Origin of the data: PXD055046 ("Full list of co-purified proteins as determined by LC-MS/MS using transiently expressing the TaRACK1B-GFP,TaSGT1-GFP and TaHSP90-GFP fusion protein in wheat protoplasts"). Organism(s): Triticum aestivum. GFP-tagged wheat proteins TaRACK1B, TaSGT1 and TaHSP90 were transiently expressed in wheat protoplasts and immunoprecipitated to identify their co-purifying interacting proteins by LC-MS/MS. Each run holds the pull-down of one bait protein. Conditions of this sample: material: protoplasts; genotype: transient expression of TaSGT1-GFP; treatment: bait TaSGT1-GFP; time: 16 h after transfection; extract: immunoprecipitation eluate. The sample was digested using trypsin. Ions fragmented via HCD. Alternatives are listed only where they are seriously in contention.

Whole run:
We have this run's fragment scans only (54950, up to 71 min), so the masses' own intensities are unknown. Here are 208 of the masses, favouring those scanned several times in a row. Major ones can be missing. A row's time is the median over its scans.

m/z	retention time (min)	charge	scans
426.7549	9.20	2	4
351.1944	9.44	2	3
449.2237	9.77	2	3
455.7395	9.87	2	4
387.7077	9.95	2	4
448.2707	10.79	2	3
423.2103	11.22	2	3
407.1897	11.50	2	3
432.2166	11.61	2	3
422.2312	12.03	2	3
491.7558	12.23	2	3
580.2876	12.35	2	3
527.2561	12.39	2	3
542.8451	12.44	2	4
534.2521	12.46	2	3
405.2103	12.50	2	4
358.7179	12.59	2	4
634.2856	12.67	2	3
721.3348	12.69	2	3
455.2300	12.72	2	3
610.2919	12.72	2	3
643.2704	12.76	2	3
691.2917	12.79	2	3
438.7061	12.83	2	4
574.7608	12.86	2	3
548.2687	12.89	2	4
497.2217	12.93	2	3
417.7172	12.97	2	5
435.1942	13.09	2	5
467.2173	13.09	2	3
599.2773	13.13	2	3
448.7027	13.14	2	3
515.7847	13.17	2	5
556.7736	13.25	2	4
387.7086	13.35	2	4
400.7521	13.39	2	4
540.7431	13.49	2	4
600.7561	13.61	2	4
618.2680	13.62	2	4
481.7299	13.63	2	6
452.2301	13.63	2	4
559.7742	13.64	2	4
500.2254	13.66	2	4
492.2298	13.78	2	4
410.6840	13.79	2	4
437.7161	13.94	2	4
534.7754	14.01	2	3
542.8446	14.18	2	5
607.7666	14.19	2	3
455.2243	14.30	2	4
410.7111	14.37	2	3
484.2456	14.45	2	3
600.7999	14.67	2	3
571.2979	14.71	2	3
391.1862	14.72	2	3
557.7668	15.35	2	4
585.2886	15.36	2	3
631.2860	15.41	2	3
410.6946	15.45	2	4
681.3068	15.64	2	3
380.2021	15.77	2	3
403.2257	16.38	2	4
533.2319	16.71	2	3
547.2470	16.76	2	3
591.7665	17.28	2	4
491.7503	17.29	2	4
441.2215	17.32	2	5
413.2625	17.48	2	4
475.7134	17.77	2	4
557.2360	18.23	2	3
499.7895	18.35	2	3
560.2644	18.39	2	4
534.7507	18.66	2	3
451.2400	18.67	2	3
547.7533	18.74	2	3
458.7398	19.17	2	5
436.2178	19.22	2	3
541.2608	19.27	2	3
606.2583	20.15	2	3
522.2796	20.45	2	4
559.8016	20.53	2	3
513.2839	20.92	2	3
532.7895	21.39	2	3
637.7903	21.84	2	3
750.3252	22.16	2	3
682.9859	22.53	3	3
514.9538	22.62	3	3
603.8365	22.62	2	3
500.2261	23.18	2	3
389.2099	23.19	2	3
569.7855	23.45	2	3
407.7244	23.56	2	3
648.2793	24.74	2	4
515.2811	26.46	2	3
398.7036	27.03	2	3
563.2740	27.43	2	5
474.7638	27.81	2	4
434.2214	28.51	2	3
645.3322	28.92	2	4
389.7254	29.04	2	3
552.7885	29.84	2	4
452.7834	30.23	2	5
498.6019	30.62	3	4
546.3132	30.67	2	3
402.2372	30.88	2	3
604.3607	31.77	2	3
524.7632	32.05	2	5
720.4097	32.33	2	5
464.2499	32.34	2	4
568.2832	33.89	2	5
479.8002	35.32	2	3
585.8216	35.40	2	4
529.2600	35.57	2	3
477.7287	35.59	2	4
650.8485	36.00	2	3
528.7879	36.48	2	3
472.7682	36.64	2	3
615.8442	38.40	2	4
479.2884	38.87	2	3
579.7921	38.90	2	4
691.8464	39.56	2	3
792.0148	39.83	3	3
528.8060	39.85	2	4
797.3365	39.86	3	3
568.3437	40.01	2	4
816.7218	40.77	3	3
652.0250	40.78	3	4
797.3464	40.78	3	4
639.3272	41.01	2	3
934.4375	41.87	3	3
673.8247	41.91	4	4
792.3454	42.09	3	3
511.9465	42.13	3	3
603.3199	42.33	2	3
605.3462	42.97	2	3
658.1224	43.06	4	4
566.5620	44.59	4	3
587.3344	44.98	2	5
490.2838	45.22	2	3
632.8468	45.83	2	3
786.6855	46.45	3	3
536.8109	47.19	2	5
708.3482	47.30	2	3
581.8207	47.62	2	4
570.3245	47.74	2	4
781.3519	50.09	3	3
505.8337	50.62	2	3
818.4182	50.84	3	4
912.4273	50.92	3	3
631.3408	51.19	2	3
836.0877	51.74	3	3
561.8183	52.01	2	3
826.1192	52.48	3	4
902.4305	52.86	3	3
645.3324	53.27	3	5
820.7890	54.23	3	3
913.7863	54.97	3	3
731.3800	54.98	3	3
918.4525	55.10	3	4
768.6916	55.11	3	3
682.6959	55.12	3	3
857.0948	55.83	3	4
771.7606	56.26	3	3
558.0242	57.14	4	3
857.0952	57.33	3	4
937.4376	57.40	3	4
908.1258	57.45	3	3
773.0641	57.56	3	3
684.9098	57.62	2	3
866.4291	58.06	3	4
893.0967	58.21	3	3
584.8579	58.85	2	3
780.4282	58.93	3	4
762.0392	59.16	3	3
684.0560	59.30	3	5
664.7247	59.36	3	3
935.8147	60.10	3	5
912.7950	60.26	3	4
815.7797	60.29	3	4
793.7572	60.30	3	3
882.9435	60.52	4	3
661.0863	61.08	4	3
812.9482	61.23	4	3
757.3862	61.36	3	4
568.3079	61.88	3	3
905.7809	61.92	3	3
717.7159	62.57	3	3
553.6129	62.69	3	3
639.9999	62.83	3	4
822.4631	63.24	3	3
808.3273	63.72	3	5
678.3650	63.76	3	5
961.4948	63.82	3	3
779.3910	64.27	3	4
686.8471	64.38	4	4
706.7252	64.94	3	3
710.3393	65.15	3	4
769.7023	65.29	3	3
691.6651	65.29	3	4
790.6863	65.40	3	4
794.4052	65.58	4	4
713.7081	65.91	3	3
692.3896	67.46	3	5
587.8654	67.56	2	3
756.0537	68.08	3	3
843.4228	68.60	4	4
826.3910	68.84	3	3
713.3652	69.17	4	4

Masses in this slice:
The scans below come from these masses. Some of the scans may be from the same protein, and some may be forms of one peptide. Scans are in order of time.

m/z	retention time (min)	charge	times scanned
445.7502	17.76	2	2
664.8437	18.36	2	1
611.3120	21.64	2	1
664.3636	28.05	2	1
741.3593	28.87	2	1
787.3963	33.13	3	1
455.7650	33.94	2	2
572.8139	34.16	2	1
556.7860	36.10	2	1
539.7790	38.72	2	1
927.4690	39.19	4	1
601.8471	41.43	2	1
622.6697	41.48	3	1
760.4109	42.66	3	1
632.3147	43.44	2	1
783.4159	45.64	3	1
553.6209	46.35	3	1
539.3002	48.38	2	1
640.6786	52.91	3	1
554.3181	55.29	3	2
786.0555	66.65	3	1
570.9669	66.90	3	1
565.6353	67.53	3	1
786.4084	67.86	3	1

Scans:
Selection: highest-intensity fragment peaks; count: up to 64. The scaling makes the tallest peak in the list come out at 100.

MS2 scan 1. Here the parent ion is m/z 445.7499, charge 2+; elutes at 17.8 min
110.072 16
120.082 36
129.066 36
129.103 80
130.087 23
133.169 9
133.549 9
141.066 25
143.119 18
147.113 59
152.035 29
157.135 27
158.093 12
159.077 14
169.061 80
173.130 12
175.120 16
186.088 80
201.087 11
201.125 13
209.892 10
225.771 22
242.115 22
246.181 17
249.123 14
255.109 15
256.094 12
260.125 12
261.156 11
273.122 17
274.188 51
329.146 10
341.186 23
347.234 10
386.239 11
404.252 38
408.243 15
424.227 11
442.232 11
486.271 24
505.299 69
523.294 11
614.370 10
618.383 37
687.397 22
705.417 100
What each peak is: y1 at 147.113, y2 at 246.181, y3 at 347.234, y4 at 404.252, y5 at 505.299, y6 at 618.383, y7 at 705.417, b2 at 186.088, b3 at 273.122, y1-H2O at 129.103, y1-NH3 at 130.087, y4-H2O at 386.239, b2-NH3 at 169.061, b3-H2O at 255.109, b3-NH3 at 256.094, a2 at 158.093, internal TG-H2O at 141.066, internal TG at 159.077, internal SL-CO at 173.130, internal SL at 201.125, internal TGT-H2O at 242.115, internal TGT at 260.125
Best candidate: GQSLTGTVK (prob. 99%)
Protein: Elongation factor Ts, mitochondrial (EFTS, A0A9R1HEN9)

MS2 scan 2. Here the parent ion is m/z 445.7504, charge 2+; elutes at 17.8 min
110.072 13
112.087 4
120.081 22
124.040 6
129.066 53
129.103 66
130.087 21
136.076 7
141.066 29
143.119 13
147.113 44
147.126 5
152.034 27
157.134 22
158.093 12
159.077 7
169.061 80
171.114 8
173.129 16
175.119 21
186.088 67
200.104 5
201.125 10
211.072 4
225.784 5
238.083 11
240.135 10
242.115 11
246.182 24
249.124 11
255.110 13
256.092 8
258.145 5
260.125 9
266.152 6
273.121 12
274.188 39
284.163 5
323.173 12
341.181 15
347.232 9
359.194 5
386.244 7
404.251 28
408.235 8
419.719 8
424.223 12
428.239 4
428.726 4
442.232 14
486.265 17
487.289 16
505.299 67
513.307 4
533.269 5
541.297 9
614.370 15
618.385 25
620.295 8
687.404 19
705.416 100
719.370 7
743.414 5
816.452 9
The same precursor as scan 1 and at about the same time. Recurring here: scan 1's b3, y1, y2, y3, y4, y5, y6 and y7.
What each peak is: y1 at 147.113, y2 at 246.182, y3 at 347.232, y4 at 404.251, y5 at 505.299, y6 at 618.385, y7 at 705.416, b2 at 186.088, b3 at 273.121, y1-H2O at 129.103, y1-NH3 at 130.087, y4-H2O at 386.244, y5-H2O at 487.289, y7-H2O at 687.404, y8-NH3 at 816.452, y8-H2O^2 at 408.235, b2-NH3 at 169.061, b3-H2O at 255.110, b3-NH3 at 256.092, a2 at 158.093, internal TG-H2O at 141.066, internal TG at 159.077, internal SL-CO at 173.129, internal SL at 201.125, internal GTV-H2O at 240.135, internal TGT-H2O at 242.115, internal GTV at 258.145, internal TGT at 260.125, internal SLTG at 359.194
Best candidate: GQSLTGTVK (prob. 99%)
Protein: Elongation factor Ts, mitochondrial (EFTS, A0A9R1HEN9)

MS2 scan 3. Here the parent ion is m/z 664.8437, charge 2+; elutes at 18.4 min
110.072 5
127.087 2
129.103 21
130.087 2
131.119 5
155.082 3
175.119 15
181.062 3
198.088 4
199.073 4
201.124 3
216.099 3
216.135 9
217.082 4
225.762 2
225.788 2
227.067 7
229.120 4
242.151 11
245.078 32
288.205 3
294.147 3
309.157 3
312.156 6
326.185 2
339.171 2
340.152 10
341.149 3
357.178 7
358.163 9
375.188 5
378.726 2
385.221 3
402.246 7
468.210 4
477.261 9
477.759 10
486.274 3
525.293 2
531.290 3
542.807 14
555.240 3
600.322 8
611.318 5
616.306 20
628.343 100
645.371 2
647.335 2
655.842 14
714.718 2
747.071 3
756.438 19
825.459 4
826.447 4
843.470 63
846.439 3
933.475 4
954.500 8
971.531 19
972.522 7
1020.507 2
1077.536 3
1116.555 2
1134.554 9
What each peak is: y1 at 175.119, y2 at 288.205, y3 at 402.246, y4 at 531.290, y5 at 628.343, y6 at 756.438, y6^2 at 378.726, y7 at 843.470, y8 at 971.531, y8^2 at 486.274, y9^2 at 542.807, y10^2 at 600.322, b2 at 245.078, b3 at 358.163, y3-NH3 at 385.221, y5-NH3 at 611.318, y7-H2O at 825.459, y7-NH3 at 826.447, y8-NH3 at 954.500, y8-H2O^2 at 477.261, y8-NH3^2 at 477.759, b2-H2O at 227.067, b3-H2O at 340.152, b4-H2O at 468.210, b5-H2O at 555.240, a2 at 217.082, parent-H2O^2 at 655.842, internal QS-H2O at 198.088, internal DL-CO at 201.124, internal QS at 216.099, internal SK at 216.135, internal DL at 229.120, internal LQ at 242.151, internal PEN at 341.149, internal DLQ at 357.178
Best candidate: EDLQSKPENIR (prob. 99%)
Protein: Elongation factor Ts, mitochondrial (EFTS, A0A9R1HEN9)

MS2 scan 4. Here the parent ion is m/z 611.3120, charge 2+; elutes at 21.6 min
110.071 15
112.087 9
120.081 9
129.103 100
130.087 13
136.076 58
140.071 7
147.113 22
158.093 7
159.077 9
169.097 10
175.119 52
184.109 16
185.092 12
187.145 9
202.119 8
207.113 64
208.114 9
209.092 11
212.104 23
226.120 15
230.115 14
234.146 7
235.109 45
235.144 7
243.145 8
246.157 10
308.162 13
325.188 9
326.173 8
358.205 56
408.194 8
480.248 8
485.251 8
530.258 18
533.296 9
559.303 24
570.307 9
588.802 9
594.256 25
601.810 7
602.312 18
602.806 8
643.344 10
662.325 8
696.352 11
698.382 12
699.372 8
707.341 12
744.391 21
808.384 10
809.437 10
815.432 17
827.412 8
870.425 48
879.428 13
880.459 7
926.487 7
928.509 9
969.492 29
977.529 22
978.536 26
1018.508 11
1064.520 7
What each peak is: y1 at 147.113, y3 at 408.194, y5 at 594.256, y6 at 707.341, y7 at 808.384, y8 at 879.428, b2 at 230.115, y1-H2O at 129.103, y1-NH3 at 130.087, y5-CH4SO at 530.258, y6-CH4SO at 643.344, y7-CH4SO at 744.391, y8-CH4SO at 815.432, y9-CH4SO at 928.509, b2-H2O at 212.104, b3-H2O at 325.188, b3-NH3 at 326.173, a2 at 202.119, parent-H2O^2 at 602.312, parent-NH3^2 at 602.806
Best candidate: QTIATIGENM(ox)K (prob. 99%)
Protein: Elongation factor Ts, mitochondrial (EFTS, A0A9R1HEN9)

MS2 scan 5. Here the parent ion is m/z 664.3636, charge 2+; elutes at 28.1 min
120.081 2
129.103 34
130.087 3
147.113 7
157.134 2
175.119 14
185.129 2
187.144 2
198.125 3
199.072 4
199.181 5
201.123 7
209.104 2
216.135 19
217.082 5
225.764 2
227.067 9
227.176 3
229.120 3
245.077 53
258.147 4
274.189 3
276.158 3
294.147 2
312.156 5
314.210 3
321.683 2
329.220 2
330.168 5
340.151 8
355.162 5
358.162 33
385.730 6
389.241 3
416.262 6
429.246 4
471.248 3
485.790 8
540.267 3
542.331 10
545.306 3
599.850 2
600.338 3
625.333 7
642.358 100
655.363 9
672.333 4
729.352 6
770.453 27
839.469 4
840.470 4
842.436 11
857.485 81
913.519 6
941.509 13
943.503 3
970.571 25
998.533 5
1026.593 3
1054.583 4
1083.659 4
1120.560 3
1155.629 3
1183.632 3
What each peak is: y1 at 175.119, y3 at 416.262, y4 at 545.306, y5 at 642.358, y5^2 at 321.683, y6 at 770.453, y6^2 at 385.730, y7 at 857.485, y7^2 at 429.246, y8 at 970.571, y8^2 at 485.790, y9 at 1083.659, y9^2 at 542.331, y10^2 at 599.850, b2 at 245.077, b3 at 358.162, b4 at 471.248, y5-NH3 at 625.333, y7-H2O at 839.469, b2-H2O at 227.067, b3-H2O at 340.151, b5-H2O at 540.267, a2 at 217.082, a3 at 330.168, parent-H2O^2 at 655.363, internal SK-H2O at 198.125, internal LL-CO at 199.181, internal LS at 201.123, internal SK at 216.135, internal LL at 227.176, internal DL at 229.120, internal LLS at 314.210, internal LSK at 329.220, internal PEQ at 355.162
Best candidate: EDLLSKPEQIR (prob. 99%)
Protein: Elongation factor Ts, mitochondrial (EFTS, A0A9R1HEN9)

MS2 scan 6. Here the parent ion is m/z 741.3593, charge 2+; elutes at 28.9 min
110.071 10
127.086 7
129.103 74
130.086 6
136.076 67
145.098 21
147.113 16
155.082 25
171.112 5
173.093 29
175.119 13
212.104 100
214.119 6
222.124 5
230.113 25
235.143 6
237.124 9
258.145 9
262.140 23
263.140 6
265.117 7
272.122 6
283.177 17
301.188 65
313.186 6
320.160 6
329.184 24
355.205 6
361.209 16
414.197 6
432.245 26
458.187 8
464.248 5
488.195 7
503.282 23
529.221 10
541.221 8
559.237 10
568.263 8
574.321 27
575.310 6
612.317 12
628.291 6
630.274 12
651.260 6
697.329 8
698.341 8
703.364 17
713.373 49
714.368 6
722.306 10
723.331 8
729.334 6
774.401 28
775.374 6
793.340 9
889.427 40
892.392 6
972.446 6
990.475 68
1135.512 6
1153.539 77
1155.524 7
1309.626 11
What each peak is: y1 at 147.113, y2 at 262.140, y3 at 361.209, y4 at 432.245, y5 at 503.282, y6 at 574.321, y7 at 703.364, y8 at 774.401, y9 at 889.427, y10 at 990.475, y11 at 1153.539, y13 at 1309.626, b2 at 173.093, b3 at 230.113, b4 at 329.184, y1-H2O at 129.103, y1-NH3 at 130.086, y11-H2O^2 at 568.263, y14-NH3^2 at 697.329, b2-H2O at 155.082, b3-H2O at 212.104, a2 at 145.098, a4 at 301.188, internal AV at 171.112, internal AAA at 214.119, internal VY-CO at 235.143, internal YT-CO at 237.124, internal TGV at 258.145, internal VY at 263.140, internal YT at 265.117, internal AEA at 272.122, internal AAAV at 313.186, internal GVY at 320.160, imm Y at 136.076
Best candidate: ATGVYTDAEAAAVDK (prob. 99%)
Protein: Chalcone-flavonone isomerase family protein (CHI1, A0A346D784)

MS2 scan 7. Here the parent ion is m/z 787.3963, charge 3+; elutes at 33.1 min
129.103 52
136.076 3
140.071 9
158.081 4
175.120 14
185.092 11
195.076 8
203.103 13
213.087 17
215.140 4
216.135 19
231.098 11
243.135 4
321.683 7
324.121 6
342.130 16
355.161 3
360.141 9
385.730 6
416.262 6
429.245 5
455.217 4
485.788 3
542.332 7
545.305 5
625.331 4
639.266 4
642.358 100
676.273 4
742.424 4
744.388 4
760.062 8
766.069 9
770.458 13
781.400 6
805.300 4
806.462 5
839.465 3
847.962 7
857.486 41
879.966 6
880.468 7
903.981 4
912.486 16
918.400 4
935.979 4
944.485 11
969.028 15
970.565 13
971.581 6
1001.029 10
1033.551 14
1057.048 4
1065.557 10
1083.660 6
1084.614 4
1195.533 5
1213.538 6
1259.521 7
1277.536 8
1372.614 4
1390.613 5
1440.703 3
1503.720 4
Compared with scan 5, the neutral mass is about 1032.45 Da heavier. Shared peaks include that scan's y6, y6^2, y7, y7^2, y8, y8^2, y9 and y9^2. Moved by the same mass: scan 5's b2 to 1277.536 (b10 here), b3 to 1390.613 (b11 here).
What each peak is: y1 at 175.120, y3 at 416.262, y4 at 545.305, y5 at 642.358, y5^2 at 321.683, y6 at 770.458, y6^2 at 385.730, y7 at 857.486, y7^2 at 429.245, y8 at 970.565, y8^2 at 485.788, y9 at 1083.660, y9^2 at 542.332, y12^2 at 742.424, y14^2 at 879.966, y15^2 at 944.485, y16^2 at 1001.029, y17^2 at 1065.557, y18^3 at 744.388, b2 at 231.098, b3 at 360.141, b10 at 1277.536, b10^2 at 639.266, b11 at 1390.613, y5-NH3 at 625.331, y14-CH4SO^2 at 847.962, y15-CH4SO^2 at 912.486, y15-NH3^2 at 935.979, y16-CH4SO^2 at 969.028, y17-CH4SO^2 at 1033.551, y17-NH3^2 at 1057.048, b2-H2O at 213.087, b3-H2O at 342.130, b4-H2O at 455.217, b10-CH4SO at 1213.538, b10-H2O at 1259.521, b11-H2O at 1372.614, a2 at 203.103, parent-CH4SO^3 at 766.069, parent-H2O^3 at 781.400, internal EL-CO at 215.140, internal SK at 216.135, internal EL at 243.135, internal PEQ at 355.161, y14^2 iso1 at 880.468
Best candidate: ETELEM(ox)QREDLLSKPEQIR (prob. 99%)
Protein: Elongation factor Ts, mitochondrial (EFTS, A0A9R1HEN9)

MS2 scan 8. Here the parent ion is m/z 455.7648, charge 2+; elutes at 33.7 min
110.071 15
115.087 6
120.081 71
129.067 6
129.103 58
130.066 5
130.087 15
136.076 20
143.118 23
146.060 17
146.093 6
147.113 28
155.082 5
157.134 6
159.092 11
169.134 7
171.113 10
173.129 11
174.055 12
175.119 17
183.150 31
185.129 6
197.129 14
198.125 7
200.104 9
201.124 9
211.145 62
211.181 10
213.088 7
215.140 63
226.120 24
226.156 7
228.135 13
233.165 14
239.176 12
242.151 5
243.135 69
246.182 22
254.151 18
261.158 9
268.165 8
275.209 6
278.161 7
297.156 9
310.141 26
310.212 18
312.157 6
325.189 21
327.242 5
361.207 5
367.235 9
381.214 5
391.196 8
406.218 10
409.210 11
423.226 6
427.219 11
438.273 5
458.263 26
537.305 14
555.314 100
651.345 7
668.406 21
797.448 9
What each peak is: y1 at 147.113, y2 at 246.182, y3 at 361.207, y4 at 458.263, y5 at 555.314, y5^2 at 278.161, y6 at 668.406, y7 at 797.448, b2 at 243.135, y1-H2O at 129.103, y1-NH3 at 130.087, y5-H2O at 537.305, a2 at 215.140, internal PPD at 310.141, internal PDV at 312.157, internal PPDV at 409.210, internal LPPD at 423.226
Best candidate: IELPPDVK (prob. 99%)
Protein: Elongation factor Tu (LOC123114345, A0A3B6LY97)

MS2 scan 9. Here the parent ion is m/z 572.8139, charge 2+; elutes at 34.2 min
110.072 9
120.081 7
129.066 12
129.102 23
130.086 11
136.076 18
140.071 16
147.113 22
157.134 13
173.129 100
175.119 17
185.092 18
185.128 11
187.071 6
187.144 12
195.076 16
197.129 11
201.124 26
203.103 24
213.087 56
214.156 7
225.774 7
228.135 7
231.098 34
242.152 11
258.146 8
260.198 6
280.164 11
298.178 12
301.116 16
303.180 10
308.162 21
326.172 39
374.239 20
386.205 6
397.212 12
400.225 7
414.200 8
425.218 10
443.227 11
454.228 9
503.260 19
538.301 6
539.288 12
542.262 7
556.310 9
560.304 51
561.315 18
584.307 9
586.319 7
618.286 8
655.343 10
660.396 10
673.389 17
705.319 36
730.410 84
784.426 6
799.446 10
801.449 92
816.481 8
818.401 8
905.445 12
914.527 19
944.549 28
What each peak is: y1 at 147.113, y2 at 260.198, y3 at 374.239, y5 at 560.304, y6 at 673.389, y7 at 730.410, y8 at 801.449, y9 at 914.527, b2 at 231.098, y1-H2O at 129.102, y1-NH3 at 130.086, y8-NH3 at 784.426, b2-H2O at 213.087, b3-H2O at 326.172, b4-H2O at 397.212, b5-H2O at 454.228, a2 at 203.103, internal AG at 129.066, internal IA-CO at 157.134, internal IA at 185.128, internal GE at 187.071, internal NI at 228.135, internal IAG at 242.152, internal GEN at 301.116, internal LGEN at 414.200
Best candidate: ETIAGLGENIK (prob. 99%)
Protein: Elongation factor Ts, mitochondrial (EFTS, A0A9R1HEN9)

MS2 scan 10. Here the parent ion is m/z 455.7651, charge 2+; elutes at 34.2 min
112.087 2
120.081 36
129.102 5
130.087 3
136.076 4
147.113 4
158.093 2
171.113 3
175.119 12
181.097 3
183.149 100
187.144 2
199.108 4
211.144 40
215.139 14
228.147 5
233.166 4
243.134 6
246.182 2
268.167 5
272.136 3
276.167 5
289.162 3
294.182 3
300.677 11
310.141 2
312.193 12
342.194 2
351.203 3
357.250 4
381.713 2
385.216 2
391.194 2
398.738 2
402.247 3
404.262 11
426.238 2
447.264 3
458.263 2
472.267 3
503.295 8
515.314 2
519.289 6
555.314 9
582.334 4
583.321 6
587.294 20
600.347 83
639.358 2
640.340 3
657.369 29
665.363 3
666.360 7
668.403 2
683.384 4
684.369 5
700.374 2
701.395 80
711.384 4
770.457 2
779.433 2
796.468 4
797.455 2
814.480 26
The same precursor as scan 8. Shared peaks include that scan's b2, y1, y2, y4, y5, y6 and y7.
What each peak is: y1 at 147.113, y2 at 246.182, y4 at 458.263, y5 at 555.314, y6 at 668.403, y7 at 797.455, b2 at 243.134, b6 at 665.363, y1-H2O at 129.102, y1-NH3 at 130.087, y7-H2O at 779.433, a2 at 215.139
Best candidate: IELPPDVK (prob. 90%)
Protein: Elongation factor Tu (LOC123114345, A0A3B6LY97)

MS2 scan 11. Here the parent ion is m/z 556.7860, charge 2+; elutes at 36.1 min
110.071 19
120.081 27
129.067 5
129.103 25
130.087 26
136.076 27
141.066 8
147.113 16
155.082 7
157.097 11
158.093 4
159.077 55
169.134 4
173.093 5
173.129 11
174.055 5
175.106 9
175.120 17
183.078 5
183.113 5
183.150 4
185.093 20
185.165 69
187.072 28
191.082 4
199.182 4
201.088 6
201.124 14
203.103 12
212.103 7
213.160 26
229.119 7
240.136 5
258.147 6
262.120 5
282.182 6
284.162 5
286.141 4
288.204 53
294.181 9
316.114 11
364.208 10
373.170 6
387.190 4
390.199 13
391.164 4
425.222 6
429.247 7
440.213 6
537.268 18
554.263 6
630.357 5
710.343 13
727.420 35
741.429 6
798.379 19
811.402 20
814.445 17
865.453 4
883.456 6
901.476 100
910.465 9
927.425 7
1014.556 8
What each peak is: y1 at 147.113, y2 at 294.181, y3 at 425.222, y4 at 554.263, y7 at 811.402, y8 at 910.465, b2 at 203.103, y1-H2O at 129.103, y1-NH3 at 130.087, b2-H2O at 185.093, b3-H2O at 284.162, a2 at 175.106, imm F at 120.081
Best candidate: TTVTGVEMFK (prob. 99%)
Protein: Elongation factor Tu (LOC123114345, A0A3B6LY97)

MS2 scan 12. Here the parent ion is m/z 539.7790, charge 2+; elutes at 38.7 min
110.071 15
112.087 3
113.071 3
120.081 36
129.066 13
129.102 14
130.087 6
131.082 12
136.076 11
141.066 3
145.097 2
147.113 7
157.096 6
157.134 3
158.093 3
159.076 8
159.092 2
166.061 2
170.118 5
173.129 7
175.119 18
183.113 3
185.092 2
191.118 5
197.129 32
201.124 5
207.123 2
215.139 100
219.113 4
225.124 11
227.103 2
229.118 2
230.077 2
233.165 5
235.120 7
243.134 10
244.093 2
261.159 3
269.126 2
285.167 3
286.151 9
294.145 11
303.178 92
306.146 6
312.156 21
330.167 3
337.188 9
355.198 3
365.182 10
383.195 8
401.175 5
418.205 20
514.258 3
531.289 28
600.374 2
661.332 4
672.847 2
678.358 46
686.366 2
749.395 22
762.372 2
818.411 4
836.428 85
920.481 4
What each peak is: y1 at 175.119, y2 at 303.178, y3 at 418.205, y4 at 531.289, y5 at 678.358, y6 at 749.395, y7 at 836.428, b2 at 243.134, b3 at 330.167, y1-NH3 at 158.093, y2-H2O at 285.167, y2-NH3 at 286.151, y3-NH3 at 401.175, y4-NH3 at 514.258, y5-NH3 at 661.332, y7-H2O at 818.411, b2-H2O at 225.124, b3-H2O at 312.156, b4-H2O at 383.195, a2 at 215.139, internal SA-CO at 131.082, internal SA-H2O at 141.066, internal SA at 159.076, internal IS-CO at 173.129, internal IS-H2O at 183.113, internal AF-CO at 191.118, internal IS at 201.124, internal AF at 219.113, internal LD at 229.118, internal FL-CO at 233.165, internal DQ at 244.093, internal FL at 261.159, internal SAF at 306.146, imm R-NH3 at 112.087, imm F at 120.081
Best candidate: EISAFLDQR (prob. 99%)
Protein: Elongation factor Ts, mitochondrial (EFTS, A0A9R1HEN9)

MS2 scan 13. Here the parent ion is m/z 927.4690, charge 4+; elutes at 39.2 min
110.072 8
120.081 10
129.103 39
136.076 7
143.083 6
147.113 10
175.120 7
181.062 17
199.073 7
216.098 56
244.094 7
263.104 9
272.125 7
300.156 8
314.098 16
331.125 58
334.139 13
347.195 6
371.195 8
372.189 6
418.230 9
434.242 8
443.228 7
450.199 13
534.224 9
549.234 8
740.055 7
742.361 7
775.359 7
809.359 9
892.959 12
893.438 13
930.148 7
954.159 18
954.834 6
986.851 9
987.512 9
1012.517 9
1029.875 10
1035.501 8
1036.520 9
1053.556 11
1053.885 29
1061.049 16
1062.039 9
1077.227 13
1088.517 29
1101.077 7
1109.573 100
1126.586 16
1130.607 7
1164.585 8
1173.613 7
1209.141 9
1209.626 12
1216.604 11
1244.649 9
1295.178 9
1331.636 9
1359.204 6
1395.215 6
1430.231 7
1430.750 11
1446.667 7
What each peak is: y1 at 147.113, y3 at 347.195, y4 at 418.230, y10 at 1088.517, y11 at 1216.604, y12 at 1331.636, y13 at 1446.667, y16^2 at 892.959, y19^2 at 1012.517, y20^2 at 1061.049, y21^2 at 1109.573, y21^3 at 740.055, y22^2 at 1173.613, y23^2 at 1209.141, y24^2 at 1244.649, y25^2 at 1295.178, y26^2 at 1359.204, y27^3 at 930.148, y28^2 at 1430.231, y29^3 at 986.851, y30^3 at 1029.875, y31^3 at 1053.556, y32^3 at 1077.227, y34^3 at 1164.585, b2 at 216.098, b3 at 331.125, b5 at 549.234, y1-H2O at 129.103, b2-NH3 at 199.073, b3-NH3 at 314.098, internal AA at 143.083, internal QD at 244.094, internal DF at 263.104, internal AAE at 272.125, internal AEV at 300.156, internal DFA at 334.139, internal AAEV at 371.195, internal AAQT at 372.189, internal PPPAA at 434.242, imm F at 120.081, y31^3 iso1 at 1053.885
Best candidate: SQDFAAEVAAQTAAKPPPAAPLKDDKPEESVEAAEK (prob. 99%)
Protein: Elongation factor Ts, mitochondrial (EFTS, A0A9R1HEN9)

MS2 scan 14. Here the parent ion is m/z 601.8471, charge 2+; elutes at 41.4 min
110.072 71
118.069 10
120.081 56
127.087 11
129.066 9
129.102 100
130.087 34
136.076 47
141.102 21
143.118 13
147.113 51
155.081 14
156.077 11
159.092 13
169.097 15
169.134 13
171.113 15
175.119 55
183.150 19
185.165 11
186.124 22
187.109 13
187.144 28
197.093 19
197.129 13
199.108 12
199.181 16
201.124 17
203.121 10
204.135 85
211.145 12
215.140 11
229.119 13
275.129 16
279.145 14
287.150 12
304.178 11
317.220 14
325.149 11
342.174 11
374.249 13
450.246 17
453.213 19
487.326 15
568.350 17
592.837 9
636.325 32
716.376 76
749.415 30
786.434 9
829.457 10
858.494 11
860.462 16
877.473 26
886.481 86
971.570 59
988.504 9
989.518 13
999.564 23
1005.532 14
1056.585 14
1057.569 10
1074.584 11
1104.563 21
What each peak is: y1 at 147.113, y2 at 204.135, y3 at 317.220, y5 at 487.326, y8 at 786.434, b2 at 304.178, b6 at 716.376, b7 at 829.457, b8 at 886.481, b9 at 999.564, b10 at 1056.585, y1-H2O at 129.102, y1-NH3 at 130.087, y2-H2O at 186.124, y2-NH3 at 187.109, b2-NH3 at 287.150, a9 at 971.570, imm F at 120.081
Best candidate: FRLPSDLGIGK (prob. 99%)
Protein: RNA-binding S4 domain-containing protein (A0A3B6HS40)

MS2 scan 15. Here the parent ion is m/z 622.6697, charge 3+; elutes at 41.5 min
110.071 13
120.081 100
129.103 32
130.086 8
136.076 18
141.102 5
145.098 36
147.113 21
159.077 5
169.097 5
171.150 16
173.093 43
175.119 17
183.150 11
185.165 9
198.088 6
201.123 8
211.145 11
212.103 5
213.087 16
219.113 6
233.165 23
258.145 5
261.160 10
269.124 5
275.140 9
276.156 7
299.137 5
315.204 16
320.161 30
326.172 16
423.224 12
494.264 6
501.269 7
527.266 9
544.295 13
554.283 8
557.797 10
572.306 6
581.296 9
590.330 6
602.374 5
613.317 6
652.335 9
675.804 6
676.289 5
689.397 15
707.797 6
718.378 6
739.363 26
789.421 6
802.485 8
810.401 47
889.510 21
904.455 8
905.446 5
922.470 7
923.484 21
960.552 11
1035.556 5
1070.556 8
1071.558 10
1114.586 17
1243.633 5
What each peak is: y1 at 175.119, y5 at 590.330, y6 at 718.378, y7 at 789.421, y8 at 904.455, y10 at 1114.586, y10^2 at 557.797, y11 at 1243.633, y11-H2O^2 at 613.317, a2 at 171.150
Best candidate: VVPDLVEPLDAQADTKR (prob. 90%)
Protein: RNA-binding S4 domain-containing protein (A0A3B6HS40)
Probable co-eluting peptide: TAFLASASAFEK [z=2] - y1 at 147.113, b2 at 173.093, y2 at 276.156, b3 at 320.161, y3 at 423.224, y4 at 494.264, y5 at 581.296, y6 at 652.335, y7 at 739.363, y8 at 810.401, y9 at 923.484, y10 at 1070.556

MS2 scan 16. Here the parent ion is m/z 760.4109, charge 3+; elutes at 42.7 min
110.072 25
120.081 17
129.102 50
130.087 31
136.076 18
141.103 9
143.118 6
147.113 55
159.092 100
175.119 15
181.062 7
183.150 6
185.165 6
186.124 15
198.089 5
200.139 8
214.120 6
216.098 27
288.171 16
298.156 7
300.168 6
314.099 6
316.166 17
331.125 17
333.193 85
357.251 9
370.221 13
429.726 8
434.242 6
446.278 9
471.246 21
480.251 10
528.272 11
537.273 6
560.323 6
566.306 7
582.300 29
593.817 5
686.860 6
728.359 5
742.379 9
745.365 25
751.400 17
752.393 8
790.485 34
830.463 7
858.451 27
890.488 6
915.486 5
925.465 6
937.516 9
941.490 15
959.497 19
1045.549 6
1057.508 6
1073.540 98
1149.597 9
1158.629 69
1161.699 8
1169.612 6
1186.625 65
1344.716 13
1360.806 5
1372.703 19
Against scan 13, this peptide measures about 1427.64 Da lighter. The peaks in common include scan 13's b2, b3 and y1.
What each peak is: y1 at 147.113, y3 at 357.251, y8 at 790.485, y12 at 1161.699, y14 at 1360.806, b2 at 216.098, b3 at 331.125, b15^2 at 745.365, y1-H2O at 129.102, y1-NH3 at 130.087, b2-H2O at 198.089, b3-NH3 at 314.099, internal PPPAA at 434.242, imm F at 120.081
Best candidate: SQDFAAEVAAQTAAKPPPAAPLK (prob. 90%)
Protein: Elongation factor Ts, mitochondrial (EFTS, A0A9R1HEN9)
Probable co-eluting peptide: NVRPDYLTNIWK [z=2] - b2 at 214.120, y2 at 333.193, b3 at 370.221, y3 at 446.278, y4 at 560.323, b5 at 582.300, b7 at 858.451, y7 at 937.516, b8 at 959.497, b9 at 1073.540, y9 at 1149.597, b10 at 1186.625, b11 at 1372.703

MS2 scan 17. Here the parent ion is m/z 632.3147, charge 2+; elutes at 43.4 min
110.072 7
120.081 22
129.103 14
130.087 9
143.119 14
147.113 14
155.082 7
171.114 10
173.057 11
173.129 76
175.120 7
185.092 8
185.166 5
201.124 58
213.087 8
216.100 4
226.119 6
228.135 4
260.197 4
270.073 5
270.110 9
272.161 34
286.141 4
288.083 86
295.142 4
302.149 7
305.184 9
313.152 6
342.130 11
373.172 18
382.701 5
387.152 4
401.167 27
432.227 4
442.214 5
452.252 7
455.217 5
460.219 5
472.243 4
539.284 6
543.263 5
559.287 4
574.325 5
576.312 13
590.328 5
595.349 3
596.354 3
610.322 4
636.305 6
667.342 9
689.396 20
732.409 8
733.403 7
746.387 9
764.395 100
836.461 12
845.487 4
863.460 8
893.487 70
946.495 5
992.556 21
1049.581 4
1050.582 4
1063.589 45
What each peak is: y1 at 147.113, y3 at 305.184, y4 at 452.252, y5 at 539.284, y6 at 610.322, y7 at 667.342, y8 at 764.395, y8^2 at 382.701, y9 at 863.460, b2 at 173.057, b3 at 288.083, b4 at 401.167, y1-H2O at 129.103, y1-NH3 at 130.087, y8-H2O at 746.387, b3-H2O at 270.073, b7-H2O at 636.305, a4 at 373.172, internal GAS at 216.100, internal PGA at 226.119, internal GDL at 286.141, internal PGAS at 313.152, internal PGASF at 460.219, imm F at 120.081
Best candidate: DGDLVPGASFTGK (prob. 99%)
Protein: Elongation factor Ts, mitochondrial (EFTS, A0A9R1HEN9)
Probable co-eluting peptide: DPGFIHTSFLK [z=2] - b2 at 213.087, y2 at 260.197, b3 at 270.110, y5 at 595.349, y6 at 732.409, y7 at 845.487, y8 at 992.556, y9 at 1049.581

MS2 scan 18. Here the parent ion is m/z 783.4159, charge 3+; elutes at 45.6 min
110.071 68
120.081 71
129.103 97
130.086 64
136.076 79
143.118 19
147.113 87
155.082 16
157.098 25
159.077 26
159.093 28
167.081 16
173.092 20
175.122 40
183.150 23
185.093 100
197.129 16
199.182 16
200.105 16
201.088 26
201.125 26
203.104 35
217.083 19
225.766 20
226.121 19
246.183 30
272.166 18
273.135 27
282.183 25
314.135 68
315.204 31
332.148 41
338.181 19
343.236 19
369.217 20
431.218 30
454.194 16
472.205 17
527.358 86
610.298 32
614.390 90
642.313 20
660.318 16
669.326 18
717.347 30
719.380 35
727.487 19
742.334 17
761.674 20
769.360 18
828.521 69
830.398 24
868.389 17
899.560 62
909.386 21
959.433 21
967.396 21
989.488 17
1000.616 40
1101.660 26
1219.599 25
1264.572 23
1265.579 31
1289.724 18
What each peak is: y1 at 147.113, y2 at 246.183, y5 at 527.358, y6 at 614.390, y7 at 727.487, y8 at 828.521, y9 at 899.560, y10 at 1000.616, y11 at 1101.660, y13 at 1289.724, b2 at 203.104, b3 at 332.148, b4 at 431.218, b7 at 660.318, b8 at 717.347, y1-H2O at 129.103, y1-NH3 at 130.086, b2-H2O at 185.093, b3-H2O at 314.135, b7-H2O at 642.313, internal TA-H2O at 155.082, internal SA at 159.077, internal TA at 173.092, internal AAG at 200.105, internal AE at 201.088, internal IS at 201.125, internal PAL at 282.183, internal ISPA at 369.217
Best candidate: TTEVSAAGAAEASTTTATISPALVK (prob. 90%)
Protein: Elongation factor Ts, mitochondrial (EFTS, A0A9R1HEN9)

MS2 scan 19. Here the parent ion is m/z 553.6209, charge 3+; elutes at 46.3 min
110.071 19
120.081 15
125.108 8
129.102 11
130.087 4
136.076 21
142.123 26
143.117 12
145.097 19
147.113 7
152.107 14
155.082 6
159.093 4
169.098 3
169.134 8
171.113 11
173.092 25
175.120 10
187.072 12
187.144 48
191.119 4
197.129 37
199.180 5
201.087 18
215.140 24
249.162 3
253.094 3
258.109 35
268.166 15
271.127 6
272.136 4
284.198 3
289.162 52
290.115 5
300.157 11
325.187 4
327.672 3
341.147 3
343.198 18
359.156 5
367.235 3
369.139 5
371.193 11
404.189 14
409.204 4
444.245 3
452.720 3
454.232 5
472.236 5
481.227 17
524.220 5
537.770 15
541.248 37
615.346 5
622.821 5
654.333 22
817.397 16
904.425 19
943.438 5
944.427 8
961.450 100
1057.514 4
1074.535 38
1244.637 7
What each peak is: y1 at 175.120, y2 at 289.162, y3 at 404.189, y4 at 541.248, y4^2 at 271.127, y5 at 654.333, y5^2 at 327.672, y6 at 817.397, y6^2 at 409.204, y7 at 904.425, y7^2 at 452.720, y8 at 961.450, y8^2 at 481.227, y9 at 1074.535, y9^2 at 537.770, y11 at 1244.637, y11^2 at 622.821, b2 at 215.140, b5 at 472.236, y2-NH3 at 272.136, y4-NH3 at 524.220, y8-H2O at 943.438, y8-NH3 at 944.427, y9-NH3 at 1057.514, b2-H2O at 197.129, b3-H2O at 268.166, b5-H2O at 454.232, a2 at 187.144, a5 at 444.245, internal GL-CO at 143.117, internal TA-CO at 145.097, internal TA-H2O at 155.082, internal GL at 171.113, internal TA at 173.092, internal EG at 187.072, internal AE at 201.087, internal HD at 253.094, internal AEG at 258.109, internal GLI at 284.198, internal EGL at 300.157, internal TAEG at 359.156, internal AEGL at 371.193, imm H at 110.071, imm Y at 136.076
Best candidate: LTAEGLIGSYIHDNR (prob. 99%)
Protein: Elongation factor Ts, mitochondrial (EFTS, A0A9R1HEN9)

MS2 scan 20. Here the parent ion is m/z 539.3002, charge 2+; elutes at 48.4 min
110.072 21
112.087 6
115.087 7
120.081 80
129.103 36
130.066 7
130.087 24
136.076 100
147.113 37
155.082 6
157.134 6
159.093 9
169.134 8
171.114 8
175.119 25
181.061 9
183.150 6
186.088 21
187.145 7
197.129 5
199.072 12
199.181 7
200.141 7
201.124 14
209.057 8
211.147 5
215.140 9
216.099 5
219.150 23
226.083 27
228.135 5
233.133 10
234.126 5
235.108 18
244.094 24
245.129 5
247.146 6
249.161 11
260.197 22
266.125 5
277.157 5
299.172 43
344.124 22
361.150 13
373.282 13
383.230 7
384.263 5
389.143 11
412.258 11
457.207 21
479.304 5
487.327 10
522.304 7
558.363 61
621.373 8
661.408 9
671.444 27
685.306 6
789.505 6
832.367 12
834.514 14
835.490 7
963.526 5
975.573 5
What each peak is: y1 at 147.113, y2 at 260.197, y3 at 373.282, y4 at 487.327, y5 at 558.363, y6 at 671.444, y7 at 834.514, b2 at 244.094, y1-H2O at 129.103, y1-NH3 at 130.087, b2-H2O at 226.083, b3-H2O at 389.143, a2 at 216.099, internal IAN at 299.172, internal IANL at 412.258, imm Y at 136.076
Best candidate: ENYIANLLK (prob. 99%)
Protein: Purple acid phosphatase (CFC21_041695, A0A9R1JUH2)

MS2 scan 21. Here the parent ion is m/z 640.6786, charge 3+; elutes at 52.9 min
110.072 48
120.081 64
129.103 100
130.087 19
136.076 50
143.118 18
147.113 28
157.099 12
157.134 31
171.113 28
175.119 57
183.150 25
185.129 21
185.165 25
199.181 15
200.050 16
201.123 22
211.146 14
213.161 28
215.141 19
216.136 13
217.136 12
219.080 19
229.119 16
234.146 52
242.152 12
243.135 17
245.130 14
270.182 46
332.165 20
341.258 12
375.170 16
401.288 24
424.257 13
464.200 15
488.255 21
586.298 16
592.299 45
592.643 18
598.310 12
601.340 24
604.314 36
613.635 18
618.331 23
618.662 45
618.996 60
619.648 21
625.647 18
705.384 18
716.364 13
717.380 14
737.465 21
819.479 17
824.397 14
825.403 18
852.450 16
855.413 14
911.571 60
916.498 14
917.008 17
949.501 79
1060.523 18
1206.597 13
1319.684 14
What each peak is: y1 at 147.113, y2 at 234.146, y4 at 464.200, y5 at 592.299, y6 at 705.384, y7 at 852.450, y8 at 949.501, y10 at 1206.597, y11 at 1319.684, b2 at 171.113, b3 at 270.182, b5 at 488.255, b6 at 601.340, y1-H2O at 129.103, y1-NH3 at 130.087, y2-H2O at 216.136, b5-CH4SO at 424.257, a2 at 143.118, internal M(ox)AL at 332.165, internal GVM(ox)A at 375.170, internal PFIKDD at 716.364, imm F at 120.081
Best candidate: LGVM(ox)ALLEQPFIKDDSK (prob. 99%)
Protein: Elongation factor Ts, mitochondrial (EFTS, A0A9R1HEN9)

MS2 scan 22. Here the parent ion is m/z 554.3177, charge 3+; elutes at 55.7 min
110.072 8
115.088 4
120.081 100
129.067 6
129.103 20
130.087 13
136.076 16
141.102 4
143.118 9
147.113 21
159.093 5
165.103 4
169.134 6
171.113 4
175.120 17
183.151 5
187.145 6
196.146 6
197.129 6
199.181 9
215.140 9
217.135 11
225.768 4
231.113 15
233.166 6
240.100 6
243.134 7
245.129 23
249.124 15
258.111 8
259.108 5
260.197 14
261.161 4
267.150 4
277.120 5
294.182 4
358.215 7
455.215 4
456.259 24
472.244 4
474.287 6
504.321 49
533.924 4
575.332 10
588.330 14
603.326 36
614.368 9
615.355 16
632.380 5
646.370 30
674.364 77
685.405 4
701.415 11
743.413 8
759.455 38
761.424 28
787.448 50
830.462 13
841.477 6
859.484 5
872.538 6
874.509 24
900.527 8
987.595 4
What each peak is: y1 at 147.113, y2 at 260.197, y4 at 504.321, y5 at 632.380, y6 at 761.424, y7 at 874.509, y8 at 987.595, b4 at 456.259, b5 at 603.326, b6 at 674.364, b7 at 787.448, b8 at 900.527, y1-H2O at 129.103, y1-NH3 at 130.087, y5-NH3 at 615.355, y6-H2O at 743.413, a5 at 575.332, a6 at 646.370, a7 at 759.455, a8 at 872.538, internal LG-CO at 143.118, internal LG at 171.113, internal LE-CO at 215.140, internal PF-CO at 217.135, internal FI-CO at 233.166, internal EQ-H2O at 240.100, internal LE at 243.134, internal PF at 245.129, internal EF-CO at 249.124, internal EQ at 258.111, internal EF-H2O at 259.108, internal FI at 261.161, internal EF at 277.120, internal PFI at 358.215, imm F at 120.081
Best candidate: RLGEFALLEQPFIK (prob. 99%)
Protein: Elongation factor Ts, mitochondrial (EFTS, A0A9R1HEN9)

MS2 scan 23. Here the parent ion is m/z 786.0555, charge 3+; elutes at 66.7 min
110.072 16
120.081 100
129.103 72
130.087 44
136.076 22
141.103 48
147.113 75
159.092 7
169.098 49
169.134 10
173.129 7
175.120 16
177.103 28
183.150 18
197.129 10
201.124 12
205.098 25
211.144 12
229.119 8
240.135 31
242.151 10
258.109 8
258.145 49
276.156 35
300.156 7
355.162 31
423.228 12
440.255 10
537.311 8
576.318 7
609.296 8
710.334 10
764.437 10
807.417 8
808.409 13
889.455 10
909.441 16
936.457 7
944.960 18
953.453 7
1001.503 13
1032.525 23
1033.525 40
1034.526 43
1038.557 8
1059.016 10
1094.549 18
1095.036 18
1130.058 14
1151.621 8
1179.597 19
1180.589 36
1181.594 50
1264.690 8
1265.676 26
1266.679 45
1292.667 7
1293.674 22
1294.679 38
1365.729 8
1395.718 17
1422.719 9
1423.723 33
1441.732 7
What each peak is: y1 at 147.113, y2 at 276.156, y3 at 423.228, y5 at 609.296, y6 at 710.334, y10 at 1179.597, y14^2 at 808.409, y16^2 at 909.441, y17^2 at 944.960, y18^2 at 1001.503, y19^2 at 1059.016, y21^2 at 1130.058, b2 at 169.098, b3 at 240.135, b4 at 355.162, y1-H2O at 129.103, y1-NH3 at 130.087, y2-H2O at 258.145, a2 at 141.103, internal VT-CO at 173.129, internal VT at 201.124, internal DL at 229.119, internal AAD at 258.109, internal ADL at 300.156, imm F at 120.081
Best candidate: PAADLASDAAFFRDVVTGEFEK (prob. 99%)
Protein: Chalcone-flavonone isomerase family protein (CHI1, A0A346D784)

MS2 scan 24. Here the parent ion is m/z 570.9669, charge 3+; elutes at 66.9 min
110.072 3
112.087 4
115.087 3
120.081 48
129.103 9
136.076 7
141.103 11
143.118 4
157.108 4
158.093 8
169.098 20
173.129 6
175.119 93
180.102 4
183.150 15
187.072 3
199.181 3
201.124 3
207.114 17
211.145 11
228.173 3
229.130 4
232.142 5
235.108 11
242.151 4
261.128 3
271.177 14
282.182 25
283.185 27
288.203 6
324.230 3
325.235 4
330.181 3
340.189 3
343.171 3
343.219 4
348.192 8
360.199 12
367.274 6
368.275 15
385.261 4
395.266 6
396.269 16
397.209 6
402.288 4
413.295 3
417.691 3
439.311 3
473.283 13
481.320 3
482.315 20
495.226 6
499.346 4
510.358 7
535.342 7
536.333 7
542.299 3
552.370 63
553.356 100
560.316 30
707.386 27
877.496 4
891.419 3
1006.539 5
What each peak is: y1 at 175.119, y2 at 232.142, y3 at 360.199, y4 at 473.283, y5 at 560.316, y6 at 707.386, y8 at 877.496, y9 at 1006.539, b2 at 235.108, b3 at 348.192, b4 at 495.226, b8 at 891.419, y1-H2O at 157.108, y1-NH3 at 158.093, y3-NH3 at 343.171, y5-H2O at 542.299, b3-H2O at 330.181, a2 at 207.114, internal PIE at 340.189, internal PIEG at 397.209, imm R-NH3 at 112.087, imm F at 120.081
Best candidate: SFLM(ox)PIEGIFSIQGR (prob. 99%)
Protein: Elongation factor Tu (LOC123114345, A0A3B6LY97)

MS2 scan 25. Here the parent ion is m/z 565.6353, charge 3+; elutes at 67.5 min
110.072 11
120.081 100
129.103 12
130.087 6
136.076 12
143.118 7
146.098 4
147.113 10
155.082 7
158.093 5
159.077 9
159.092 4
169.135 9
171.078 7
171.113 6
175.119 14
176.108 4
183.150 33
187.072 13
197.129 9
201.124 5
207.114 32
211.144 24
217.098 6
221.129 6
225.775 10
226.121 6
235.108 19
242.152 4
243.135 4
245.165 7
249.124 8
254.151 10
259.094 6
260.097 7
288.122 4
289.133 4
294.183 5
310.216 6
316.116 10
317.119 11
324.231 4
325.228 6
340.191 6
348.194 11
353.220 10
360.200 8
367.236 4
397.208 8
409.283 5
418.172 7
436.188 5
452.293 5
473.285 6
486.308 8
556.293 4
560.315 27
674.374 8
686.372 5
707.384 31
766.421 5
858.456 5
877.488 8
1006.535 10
Relative to scan 24, the neutral mass is about 15.99 Da lighter. Shared peaks include scan 24's b3, y1, y3, y4, y5, y6, y8 and y9.
What each peak is: y1 at 175.119, y3 at 360.200, y4 at 473.285, y5 at 560.315, y6 at 707.384, y8 at 877.488, y9 at 1006.535, b2 at 235.108, b3 at 348.194, y1-NH3 at 158.093, b2-H2O at 217.098, a2 at 207.114, internal GI-CO at 143.118, internal EG-CO at 159.077, internal GI at 171.113, internal PI-CO at 183.150, internal EG at 187.072, internal SI at 201.124, internal PI at 211.144, internal IQ at 242.152, internal IE at 243.135, internal PIEG at 397.208, imm F at 120.081
Best candidate: SFLMPIEGIFSIQGR (prob. 99%)
Protein: Elongation factor Tu (LOC123114345, A0A3B6LY97)

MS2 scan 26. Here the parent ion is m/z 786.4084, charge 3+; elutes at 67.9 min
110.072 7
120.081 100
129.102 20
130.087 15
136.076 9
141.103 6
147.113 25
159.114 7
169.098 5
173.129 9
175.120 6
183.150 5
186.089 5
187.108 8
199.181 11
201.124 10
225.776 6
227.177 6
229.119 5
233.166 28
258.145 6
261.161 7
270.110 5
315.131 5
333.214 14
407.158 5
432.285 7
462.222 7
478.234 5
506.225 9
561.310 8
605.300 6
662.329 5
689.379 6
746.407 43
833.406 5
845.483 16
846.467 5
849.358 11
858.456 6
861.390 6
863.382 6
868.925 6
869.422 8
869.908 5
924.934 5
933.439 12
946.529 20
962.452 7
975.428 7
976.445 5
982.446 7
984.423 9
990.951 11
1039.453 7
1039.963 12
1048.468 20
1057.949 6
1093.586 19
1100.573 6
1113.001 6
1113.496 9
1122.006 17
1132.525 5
What each peak is: y1 at 147.113, y3 at 333.214, y4 at 432.285, y6 at 689.379, y7 at 746.407, y8 at 845.483, y9 at 946.529, y10 at 1093.586, b2 at 187.108, b5 at 506.225, b6 at 605.300, b8 at 849.358, b9 at 962.452, y1-H2O at 129.102, y1-NH3 at 130.087, b2-H2O at 169.098, b11-H2O at 1132.525, a2 at 159.114, a5 at 478.234, internal IS-CO at 173.129, internal GQ at 186.089, internal IS at 201.124, internal VE at 229.119, internal LF-CO at 233.166, internal TVG at 258.145, internal LF at 261.161, internal GQE at 315.131, internal SDGF at 407.158, imm F at 120.081
Best candidate: VSDGFVEDISTLFTVGQEVSVK picked at isotope +1 (prob. 90%)
Protein: Elongation factor Ts, mitochondrial (EFTS, A0A9R1HEN9)

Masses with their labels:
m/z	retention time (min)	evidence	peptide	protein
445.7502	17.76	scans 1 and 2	GQSLTGTVK	EFTS
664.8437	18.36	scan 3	EDLQSKPENIR	EFTS
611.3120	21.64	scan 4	QTIATIGENM(ox)K	EFTS
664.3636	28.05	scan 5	EDLLSKPEQIR	EFTS
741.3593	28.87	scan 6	ATGVYTDAEAAAVDK	CHI1
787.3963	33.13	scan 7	ETELEM(ox)QREDLLSKPEQIR	EFTS
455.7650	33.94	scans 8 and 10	IELPPDVK	Elongation factor Tu (A0A3B6LY97)
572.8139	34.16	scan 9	ETIAGLGENIK	EFTS
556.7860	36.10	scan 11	TTVTGVEMFK	Elongation factor Tu (A0A3B6LY97)
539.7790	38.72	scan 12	EISAFLDQR	EFTS
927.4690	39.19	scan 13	SQDFAAEVAAQTAAKPPPAAPLKDDKPEESVEAAEK	EFTS
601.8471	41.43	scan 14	FRLPSDLGIGK	RNA-binding S4 domain-containing protein (A0A3B6HS40)
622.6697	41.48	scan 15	VVPDLVEPLDAQADTKR	RNA-binding S4 domain-containing protein (A0A3B6HS40)
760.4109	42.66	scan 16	SQDFAAEVAAQTAAKPPPAAPLK	EFTS
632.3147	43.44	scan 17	DGDLVPGASFTGK	EFTS
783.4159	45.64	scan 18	TTEVSAAGAAEASTTTATISPALVK	EFTS
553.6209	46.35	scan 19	LTAEGLIGSYIHDNR	EFTS
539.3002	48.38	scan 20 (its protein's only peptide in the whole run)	ENYIANLLK	Purple acid phosphatase (A0A9R1JUH2) (rests on one peptide)
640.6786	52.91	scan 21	LGVM(ox)ALLEQPFIKDDSK	EFTS
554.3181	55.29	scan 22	RLGEFALLEQPFIK	EFTS
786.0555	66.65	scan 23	PAADLASDAAFFRDVVTGEFEK	CHI1
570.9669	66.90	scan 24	SFLM(ox)PIEGIFSIQGR	Elongation factor Tu (A0A3B6LY97)
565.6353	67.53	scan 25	SFLMPIEGIFSIQGR	Elongation factor Tu (A0A3B6LY97)
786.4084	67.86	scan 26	VSDGFVEDISTLFTVGQEVSVK picked at isotope +1	EFTS

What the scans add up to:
- Scans 1, 2, 3, 4, 5, 7, 9, 12, 13, 16, 17, 18, 19, 21, 22 and 26: 15 peptides of Elongation factor Ts, mitochondrial (EFTS, A0A9R1HEN9). These scans cover residues 137-149, 175-196, 257-265, 361-369, 519-543, 656-674, 685-698, 710-720, 737-772, 830-844, 905-915, 927-943 and 951-961 of its 989 residues.
- Scans 6 and 23: 2 peptides of Chalcone-flavonone isomerase family protein (CHI1, A0A346D784). These scans cover residues 69-90 and 119-133 of its 266 residues.
- Scans 8, 10, 11, 24 and 25: 3 peptides of Elongation factor Tu (LOC123114345, A0A3B6LY97). These scans cover residues 266-280, 312-321 and 400-407 of its 452 residues.
- Scans 14 and 15: 2 peptides of RNA-binding S4 domain-containing protein (A0A3B6HS40). These scans cover residues 329-345 and 382-392 of its 408 residues.